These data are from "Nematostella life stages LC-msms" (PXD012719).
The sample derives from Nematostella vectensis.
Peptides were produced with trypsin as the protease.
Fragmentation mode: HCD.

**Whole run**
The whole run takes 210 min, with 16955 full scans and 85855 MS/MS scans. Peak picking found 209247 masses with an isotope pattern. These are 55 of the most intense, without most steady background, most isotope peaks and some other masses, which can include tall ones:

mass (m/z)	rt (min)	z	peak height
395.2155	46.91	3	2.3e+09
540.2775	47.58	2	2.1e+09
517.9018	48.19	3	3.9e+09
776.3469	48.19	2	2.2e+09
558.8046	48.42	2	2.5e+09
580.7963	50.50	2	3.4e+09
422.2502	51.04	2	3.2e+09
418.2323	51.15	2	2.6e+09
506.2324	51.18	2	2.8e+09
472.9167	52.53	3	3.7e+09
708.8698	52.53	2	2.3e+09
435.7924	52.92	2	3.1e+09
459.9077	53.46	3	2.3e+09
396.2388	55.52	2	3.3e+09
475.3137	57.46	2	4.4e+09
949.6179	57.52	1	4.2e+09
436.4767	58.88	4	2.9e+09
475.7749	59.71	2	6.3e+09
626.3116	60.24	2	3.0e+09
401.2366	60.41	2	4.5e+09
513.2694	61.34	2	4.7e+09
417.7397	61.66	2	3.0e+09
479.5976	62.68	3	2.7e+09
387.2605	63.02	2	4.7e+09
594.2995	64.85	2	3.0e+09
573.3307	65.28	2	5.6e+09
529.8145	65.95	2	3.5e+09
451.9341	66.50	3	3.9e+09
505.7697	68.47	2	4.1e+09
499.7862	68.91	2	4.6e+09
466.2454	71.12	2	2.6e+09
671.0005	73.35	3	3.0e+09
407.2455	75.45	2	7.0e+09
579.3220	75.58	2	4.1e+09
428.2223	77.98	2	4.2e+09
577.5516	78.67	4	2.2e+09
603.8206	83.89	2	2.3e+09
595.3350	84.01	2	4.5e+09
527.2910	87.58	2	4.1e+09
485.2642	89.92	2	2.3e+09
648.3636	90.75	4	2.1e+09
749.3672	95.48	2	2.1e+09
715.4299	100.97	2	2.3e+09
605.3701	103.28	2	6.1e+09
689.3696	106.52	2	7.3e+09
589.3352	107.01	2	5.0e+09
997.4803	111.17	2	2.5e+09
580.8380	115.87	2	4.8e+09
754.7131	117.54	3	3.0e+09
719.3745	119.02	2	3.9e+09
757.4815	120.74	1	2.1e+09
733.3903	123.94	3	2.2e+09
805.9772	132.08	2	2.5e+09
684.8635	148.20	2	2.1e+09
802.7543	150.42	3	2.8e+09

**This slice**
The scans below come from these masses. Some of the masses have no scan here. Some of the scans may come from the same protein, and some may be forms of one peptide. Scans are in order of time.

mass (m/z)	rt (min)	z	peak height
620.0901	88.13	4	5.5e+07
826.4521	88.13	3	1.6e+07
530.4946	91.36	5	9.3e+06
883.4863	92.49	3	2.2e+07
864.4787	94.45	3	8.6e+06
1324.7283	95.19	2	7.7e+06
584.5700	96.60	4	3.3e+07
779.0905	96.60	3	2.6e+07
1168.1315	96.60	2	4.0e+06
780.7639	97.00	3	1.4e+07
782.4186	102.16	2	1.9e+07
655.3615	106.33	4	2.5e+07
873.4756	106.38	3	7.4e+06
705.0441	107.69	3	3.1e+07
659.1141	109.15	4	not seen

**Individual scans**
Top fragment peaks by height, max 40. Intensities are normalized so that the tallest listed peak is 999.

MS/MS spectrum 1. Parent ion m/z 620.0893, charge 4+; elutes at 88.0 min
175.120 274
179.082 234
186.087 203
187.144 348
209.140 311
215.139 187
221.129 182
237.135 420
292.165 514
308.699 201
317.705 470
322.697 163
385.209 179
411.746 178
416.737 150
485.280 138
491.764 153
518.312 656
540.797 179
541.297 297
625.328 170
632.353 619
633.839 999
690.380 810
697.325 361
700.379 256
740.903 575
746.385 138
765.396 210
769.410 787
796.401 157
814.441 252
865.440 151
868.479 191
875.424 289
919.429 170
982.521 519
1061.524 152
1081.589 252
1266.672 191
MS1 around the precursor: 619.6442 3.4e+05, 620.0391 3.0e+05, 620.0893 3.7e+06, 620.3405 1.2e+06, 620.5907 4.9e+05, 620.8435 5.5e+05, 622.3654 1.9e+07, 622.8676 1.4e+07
Candidates:
* HVKPSISTFTLGQVNVHNPFVR, 0.99
Source protein: Vitellogenin (NEMVEDRAFT_v1g205229, A7S177)
What each peak is: 175.120 is y1 | 186.087 is int. GQ | 187.144 is int. TL-CO | 209.140 is a2 | 215.139 is int. TL | 237.135 is b2 | 322.697 is b6-H2O++ | 385.209 is y6++ | 416.737 is b8-H2O++ | 491.764 is y8++ | 518.312 is y4 | 540.797 is b10-H2O++ | 541.297 is y9++ | 625.328 is y11-NH3++ | 632.353 is y5 | 633.839 is y11++ | 690.380 is y12++ | 740.903 is y13++ | 769.410 is y6 | 814.441 is y14++ | 868.479 is y7 | 982.521 is y8 | 1081.589 is y9 | 1266.672 is y11

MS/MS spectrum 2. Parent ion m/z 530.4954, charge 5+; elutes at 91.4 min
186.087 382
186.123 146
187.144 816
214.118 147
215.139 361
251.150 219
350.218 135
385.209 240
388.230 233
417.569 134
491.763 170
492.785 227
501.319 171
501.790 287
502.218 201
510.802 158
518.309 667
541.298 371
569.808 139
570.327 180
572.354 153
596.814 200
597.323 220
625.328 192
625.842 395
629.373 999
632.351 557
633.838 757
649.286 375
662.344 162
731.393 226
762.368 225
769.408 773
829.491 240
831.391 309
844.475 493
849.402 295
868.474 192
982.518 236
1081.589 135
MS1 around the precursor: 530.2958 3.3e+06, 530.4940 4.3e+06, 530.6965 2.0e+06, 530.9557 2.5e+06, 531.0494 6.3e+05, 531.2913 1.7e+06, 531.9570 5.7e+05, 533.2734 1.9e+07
Candidates:
* LHVK(cm)PSISTFTLGQVNVHNPFVR, 0.35
* another sequence or form, 0.65
Source protein: Vitellogenin (NEMVEDRAFT_v1g205229, A7S177), if the peptide is right
What each peak is: 251.150 is b2 | 350.218 is b3 | 385.209 is y6++ | 491.763 is y8++ | 518.309 is y4 | 541.298 is y9++ | 596.814 is y10-NH3++ | 625.328 is y11-NH3++ | 632.351 is y5 | 633.838 is y11++ | 769.408 is y6 | 868.474 is y7 | 982.518 is y8 | 1081.589 is y9

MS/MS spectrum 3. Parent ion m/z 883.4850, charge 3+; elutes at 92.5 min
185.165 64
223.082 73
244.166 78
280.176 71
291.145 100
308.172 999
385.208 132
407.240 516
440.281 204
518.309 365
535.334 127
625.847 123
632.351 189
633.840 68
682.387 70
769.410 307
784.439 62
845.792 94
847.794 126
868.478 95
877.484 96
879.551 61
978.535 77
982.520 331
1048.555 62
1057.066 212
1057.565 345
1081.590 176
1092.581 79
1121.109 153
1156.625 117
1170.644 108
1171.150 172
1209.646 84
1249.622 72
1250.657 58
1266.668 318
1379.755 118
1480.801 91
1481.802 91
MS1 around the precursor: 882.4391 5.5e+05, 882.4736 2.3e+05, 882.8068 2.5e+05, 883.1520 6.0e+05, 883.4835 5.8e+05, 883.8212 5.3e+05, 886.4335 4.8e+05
Candidates: none found

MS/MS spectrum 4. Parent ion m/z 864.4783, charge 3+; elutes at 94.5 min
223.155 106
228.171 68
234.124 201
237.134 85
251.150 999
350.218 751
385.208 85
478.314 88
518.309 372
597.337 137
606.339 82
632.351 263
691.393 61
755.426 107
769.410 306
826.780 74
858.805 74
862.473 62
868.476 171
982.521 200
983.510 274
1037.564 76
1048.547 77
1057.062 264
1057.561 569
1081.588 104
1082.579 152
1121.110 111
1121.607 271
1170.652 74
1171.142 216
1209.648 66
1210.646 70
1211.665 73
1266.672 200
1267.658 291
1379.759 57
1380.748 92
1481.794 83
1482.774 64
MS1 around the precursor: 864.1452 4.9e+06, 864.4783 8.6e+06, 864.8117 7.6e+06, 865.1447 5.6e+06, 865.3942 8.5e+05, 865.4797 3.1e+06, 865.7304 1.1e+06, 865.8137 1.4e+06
Compared with scan 1, the neutral mass is about 114.08 Da heavier. Shared peaks include that scan's y4, y5, y6, y6++ and y7. Moved by the same mass: that scan's y11 to 1380.748 (y12 here).
Candidates:
* LHVKPSISTFTLGQVN(deam)VHNPFVR, 0.90
Source protein: Vitellogenin (NEMVEDRAFT_v1g205229, A7S177)
What each peak is: 223.155 is a2 | 228.171 is int. VK | 237.134 is int. HV | 251.150 is b2 | 350.218 is b3 | 385.208 is y6++ | 478.314 is b4 | 518.309 is y4 | 597.337 is b11-H2O++ | 606.339 is b11++ | 632.351 is y5 | 691.393 is b13++ | 755.426 is b14++ | 769.410 is y6 | 826.780 is y22+++ | 858.805 is precursor-NH3+++ | 862.473 is b16++ | 868.476 is y7 | 983.510 is y8 | 1037.564 is b19++ | 1048.547 is y19-H2O++ | 1057.561 is y19++ | 1082.579 is y9 | 1121.607 is y20++ | 1171.142 is y21++ | 1210.646 is y10 | 1211.665 is b11 | 1267.658 is y11 | 1380.748 is y12 | 1481.794 is y13

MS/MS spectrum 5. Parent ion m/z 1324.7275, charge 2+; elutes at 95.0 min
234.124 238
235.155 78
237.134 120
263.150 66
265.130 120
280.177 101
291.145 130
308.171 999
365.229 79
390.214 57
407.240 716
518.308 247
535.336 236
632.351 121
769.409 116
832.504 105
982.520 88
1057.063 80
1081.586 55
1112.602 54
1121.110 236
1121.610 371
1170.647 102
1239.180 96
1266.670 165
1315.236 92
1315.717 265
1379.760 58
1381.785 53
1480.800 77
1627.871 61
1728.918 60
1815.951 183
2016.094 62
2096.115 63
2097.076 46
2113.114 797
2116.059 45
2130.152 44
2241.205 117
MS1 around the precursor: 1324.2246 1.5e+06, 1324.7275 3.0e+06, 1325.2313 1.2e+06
Candidates: not identified

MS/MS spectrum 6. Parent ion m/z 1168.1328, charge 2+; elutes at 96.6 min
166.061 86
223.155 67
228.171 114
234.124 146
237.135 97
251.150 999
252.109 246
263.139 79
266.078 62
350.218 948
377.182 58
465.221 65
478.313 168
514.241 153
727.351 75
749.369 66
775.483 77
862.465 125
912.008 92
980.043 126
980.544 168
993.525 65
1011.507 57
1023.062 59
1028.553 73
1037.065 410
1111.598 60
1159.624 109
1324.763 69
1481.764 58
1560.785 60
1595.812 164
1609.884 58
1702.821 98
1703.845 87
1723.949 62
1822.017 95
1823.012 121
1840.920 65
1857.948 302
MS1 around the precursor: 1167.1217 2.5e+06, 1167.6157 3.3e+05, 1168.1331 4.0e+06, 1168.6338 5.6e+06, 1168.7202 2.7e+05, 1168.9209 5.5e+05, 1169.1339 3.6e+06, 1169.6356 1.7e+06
Against scan 4, the neutral mass is about 256.16 Da lighter. The peaks in common include scan 4's b2, b3 and b4. Moved by the same mass, divided by the ion's charge: that scan's y8 to 727.351 (y6 here), y11 to 1011.507 (y9 here), y20++ to 993.525 (y18++ here).
Candidates:
* LHVKPSISTFTLGQVNVHNPF, 0.99
Source protein: Vitellogenin (NEMVEDRAFT_v1g205229, A7S177)
What each peak is: 223.155 is a2 | 228.171 is int. VK | 237.135 is int. HV | 251.150 is b2 | 252.109 is int. HN | 263.139 is y2 | 350.218 is b3 | 377.182 is y3 | 465.221 is int. NVHN | 478.313 is b4 | 514.241 is y4 | 727.351 is y6 | 775.483 is b7 | 980.043 is b18++ | 980.544 is b18++ iso1 | 993.525 is y18++ | 1011.507 is y9 | 1028.553 is b19-NH3++ | 1037.065 is b19++ | 1111.598 is y20++ | 1159.624 is precursor-NH3++ | 1324.763 is b12 | 1560.785 is y14 | 1822.017 is b17 | 1823.012 is b17 iso1 | 1840.920 is y17-NH3 | 1857.948 is y17

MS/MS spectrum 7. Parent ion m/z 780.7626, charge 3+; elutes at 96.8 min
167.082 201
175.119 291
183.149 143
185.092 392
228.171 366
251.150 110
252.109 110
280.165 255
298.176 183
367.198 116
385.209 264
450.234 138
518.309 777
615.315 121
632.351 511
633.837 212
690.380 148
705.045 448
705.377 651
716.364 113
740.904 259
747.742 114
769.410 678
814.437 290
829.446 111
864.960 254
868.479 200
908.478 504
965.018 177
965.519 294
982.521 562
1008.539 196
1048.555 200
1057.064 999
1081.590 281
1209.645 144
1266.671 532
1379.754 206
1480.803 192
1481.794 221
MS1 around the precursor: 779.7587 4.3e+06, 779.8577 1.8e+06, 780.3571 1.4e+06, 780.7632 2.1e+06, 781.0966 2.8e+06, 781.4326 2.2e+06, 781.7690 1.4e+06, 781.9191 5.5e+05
Relative to scan 1, this peptide measures about 137.06 Da lighter. Shared peaks include that scan's y7, y8, y9, y11, y11++, y12++, y13++ and y14++.
Candidates:
* VKPSISTFTLGQVNVHNPFVR, 0.99
Source protein: Vitellogenin (NEMVEDRAFT_v1g205229, A7S177)
What each peak is: 167.082 is int. PS-H2O | 175.119 is y1 | 185.092 is int. PS | 228.171 is b2 | 252.109 is int. HN | 298.176 is b6-NH3++ | 385.209 is y6++ | 518.309 is y4 | 632.351 is y5 | 633.837 is y11++ | 690.380 is y12++ | 705.045 is y19+++ | 705.377 is y19+++ iso1 | 740.904 is y13++ | 747.742 is y20+++ | 769.410 is y6 | 814.437 is y14++ | 864.960 is y15++ | 868.479 is y7 | 908.478 is y16++ | 965.018 is y17++ | 965.519 is y17++ iso1 | 982.521 is y8 | 1008.539 is y18++ | 1048.555 is y19-NH3++ | 1057.064 is y19++ | 1081.590 is y9 | 1209.645 is y10 | 1266.671 is y11 | 1379.754 is y12 | 1480.803 is y13 | 1481.794 is y13 iso1

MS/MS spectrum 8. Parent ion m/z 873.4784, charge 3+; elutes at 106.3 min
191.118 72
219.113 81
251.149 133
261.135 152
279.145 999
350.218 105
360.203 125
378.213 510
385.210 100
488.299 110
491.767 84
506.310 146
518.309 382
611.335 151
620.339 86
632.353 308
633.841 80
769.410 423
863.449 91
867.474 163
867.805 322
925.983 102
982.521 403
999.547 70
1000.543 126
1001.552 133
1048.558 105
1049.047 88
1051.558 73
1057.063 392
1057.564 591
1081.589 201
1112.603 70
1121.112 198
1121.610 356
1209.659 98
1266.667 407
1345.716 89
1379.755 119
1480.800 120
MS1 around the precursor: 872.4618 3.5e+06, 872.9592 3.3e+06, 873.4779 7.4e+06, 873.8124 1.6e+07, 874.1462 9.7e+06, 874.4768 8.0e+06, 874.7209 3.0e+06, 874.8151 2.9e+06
Compared with scan 4, this peptide measures about 27.00 Da heavier. Shared peaks include scan 4's y4, y5, y6 and y6++.
Candidates:
* (fo)-LHVKPSISTFTLGQVNVHNPFVR, 0.85
* another sequence or form, 0.15
Source protein: Vitellogenin (NEMVEDRAFT_v1g205229, A7S177)
What each peak is: 251.149 is a2 | 261.135 is b2-H2O | 279.145 is b2 | 350.218 is a3 | 360.203 is b3-H2O | 378.213 is b3 | 385.210 is y6++ | 488.299 is b4-H2O | 491.767 is y8++ | 506.310 is b4 | 518.309 is y4 | 611.335 is b11-H2O++ | 620.339 is b11++ | 632.353 is y5 | 633.841 is y11++ | 769.410 is y6 | 867.474 is precursor-H2O+++ | 867.805 is precursor-NH3+++ | 982.521 is y8 | 1048.558 is y19-NH3++ | 1057.063 is y19++ | 1057.564 is y19++ iso1 | 1081.589 is y9 | 1112.603 is y20-NH3++ | 1121.112 is y20++ | 1121.610 is b10-NH3 | 1209.659 is y10 | 1266.667 is y11 | 1379.755 is y12 | 1480.800 is y13

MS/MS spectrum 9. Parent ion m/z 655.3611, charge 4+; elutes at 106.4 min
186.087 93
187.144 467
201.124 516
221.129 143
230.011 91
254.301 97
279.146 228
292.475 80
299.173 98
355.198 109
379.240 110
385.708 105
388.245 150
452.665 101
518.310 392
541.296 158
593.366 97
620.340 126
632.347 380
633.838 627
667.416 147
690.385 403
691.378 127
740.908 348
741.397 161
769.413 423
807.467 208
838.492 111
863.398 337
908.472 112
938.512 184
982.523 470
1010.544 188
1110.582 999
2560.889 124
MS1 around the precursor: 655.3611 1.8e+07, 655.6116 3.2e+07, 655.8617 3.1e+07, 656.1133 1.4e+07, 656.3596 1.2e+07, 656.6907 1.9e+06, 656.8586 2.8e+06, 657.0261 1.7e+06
Same neutral mass as scan 8, at another charge and at about the same time. Shared peaks include scan 8's b2, b11++, y4, y5, y6, y8 and y11++.
Candidates:
* (fo)-LHVKPSISTFTLGQVNVHNPFVR, 0.75
* LHVKPSIS(fo)TFTLGQVNVHNPFVR, 0.05
* another sequence or form, 0.20
Source protein: Vitellogenin (NEMVEDRAFT_v1g205229, A7S177), if the peptide is right
What each peak is (top candidate): 186.087 is int. GQ | 201.124 is int. SI | 279.146 is b2 | 299.173 is int. LGQ | 518.310 is y4 | 541.296 is y9++ | 620.340 is b11++ | 632.347 is y5 | 633.838 is y11++ | 690.385 is b6 | 740.908 is y13++ | 769.413 is y6 | 908.472 is y16++ | 982.523 is y8

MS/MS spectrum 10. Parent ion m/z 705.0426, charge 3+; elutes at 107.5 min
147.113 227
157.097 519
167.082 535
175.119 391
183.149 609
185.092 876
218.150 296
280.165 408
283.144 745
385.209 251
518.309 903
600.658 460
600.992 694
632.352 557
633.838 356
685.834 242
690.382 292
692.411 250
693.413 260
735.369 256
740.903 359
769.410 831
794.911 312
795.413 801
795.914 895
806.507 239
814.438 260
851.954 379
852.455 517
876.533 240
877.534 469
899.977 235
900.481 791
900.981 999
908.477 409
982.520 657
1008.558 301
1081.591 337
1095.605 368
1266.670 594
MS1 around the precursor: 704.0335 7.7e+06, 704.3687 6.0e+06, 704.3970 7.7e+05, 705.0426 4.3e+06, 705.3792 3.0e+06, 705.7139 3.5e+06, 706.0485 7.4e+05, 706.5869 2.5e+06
Against scan 7, the neutral mass is about 227.16 Da lighter. Shared peaks include scan 7's y8, y9, y11, y11++, y12++, y13++, y14++ and y16++.
Candidates:
* PSISTFTLGQVNVHNPFVR, 0.99
Source protein: Vitellogenin (NEMVEDRAFT_v1g205229, A7S177)
What each peak is: 157.097 is a2 | 167.082 is b2-H2O | 175.119 is y1 | 185.092 is b2 | 280.165 is b3-H2O | 385.209 is b4 | 518.309 is y4 | 632.352 is y5 | 633.838 is y11++ | 690.382 is y12++ | 740.903 is y13++ | 769.410 is y6 | 814.438 is y14++ | 908.477 is y16++ | 982.520 is y8 | 1081.591 is y9 | 1266.670 is y11

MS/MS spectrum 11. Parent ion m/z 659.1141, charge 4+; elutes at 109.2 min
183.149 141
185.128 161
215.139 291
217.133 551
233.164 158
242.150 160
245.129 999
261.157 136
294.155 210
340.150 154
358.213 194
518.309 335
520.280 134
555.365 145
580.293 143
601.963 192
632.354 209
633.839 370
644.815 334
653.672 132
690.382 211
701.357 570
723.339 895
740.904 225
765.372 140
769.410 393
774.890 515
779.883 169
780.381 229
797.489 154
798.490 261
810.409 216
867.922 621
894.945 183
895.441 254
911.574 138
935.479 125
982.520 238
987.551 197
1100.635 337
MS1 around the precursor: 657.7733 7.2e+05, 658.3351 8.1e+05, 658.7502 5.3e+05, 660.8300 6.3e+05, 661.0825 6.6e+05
Candidates:
* (carb)-LHVKPSISTFTLGQVNVHNPFVR, 0.30
* another sequence or form, 0.70
Source protein: Vitellogenin (NEMVEDRAFT_v1g205229, A7S177), if the peptide is right
What each peak is: 294.155 is b2 | 518.309 is y4 | 632.354 is y5 | 633.839 is y11++ | 690.382 is y12++ | 740.904 is y13++ | 769.410 is y6 | 982.520 is y8

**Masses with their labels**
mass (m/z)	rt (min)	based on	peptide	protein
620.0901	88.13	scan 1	HVKPSISTFTLGQVNVHNPFVR	Vitellogenin (A7S177)
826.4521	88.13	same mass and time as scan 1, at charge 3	HVKPSISTFTLGQVNVHNPFVR	Vitellogenin (A7S177)
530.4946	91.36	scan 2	LHVK(cm)PSISTFTLGQVNVHNPFVR (only a guess)	Vitellogenin (A7S177), if the peptide is right
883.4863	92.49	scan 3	not assigned	-
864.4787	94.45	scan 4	LHVKPSISTFTLGQVN(deam)VHNPFVR	Vitellogenin (A7S177)
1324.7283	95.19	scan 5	not assigned	-
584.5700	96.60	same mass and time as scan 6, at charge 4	LHVKPSISTFTLGQVNVHNPF	Vitellogenin (A7S177)
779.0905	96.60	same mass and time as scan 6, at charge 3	LHVKPSISTFTLGQVNVHNPF	Vitellogenin (A7S177)
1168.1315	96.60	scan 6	LHVKPSISTFTLGQVNVHNPF	Vitellogenin (A7S177)
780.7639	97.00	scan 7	VKPSISTFTLGQVNVHNPFVR	Vitellogenin (A7S177)
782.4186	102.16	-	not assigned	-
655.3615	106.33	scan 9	(fo)-LHVKPSISTFTLGQVNVHNPFVR (uncertain)	Vitellogenin (A7S177), if the peptide is right
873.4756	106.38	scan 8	(fo)-LHVKPSISTFTLGQVNVHNPFVR	Vitellogenin (A7S177)
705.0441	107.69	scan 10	PSISTFTLGQVNVHNPFVR	Vitellogenin (A7S177)
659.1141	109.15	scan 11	(carb)-LHVKPSISTFTLGQVNVHNPFVR (only a guess)	Vitellogenin (A7S177), if the peptide is right

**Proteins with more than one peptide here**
- Scans 1, 4, 6, 7, 8 and 10: 5 peptides of Vitellogenin (NEMVEDRAFT_v1g205229, A7S177). These scans cover residues 956-978 of its 1488 residues. Scans 2, 9 and 11 may belong here too.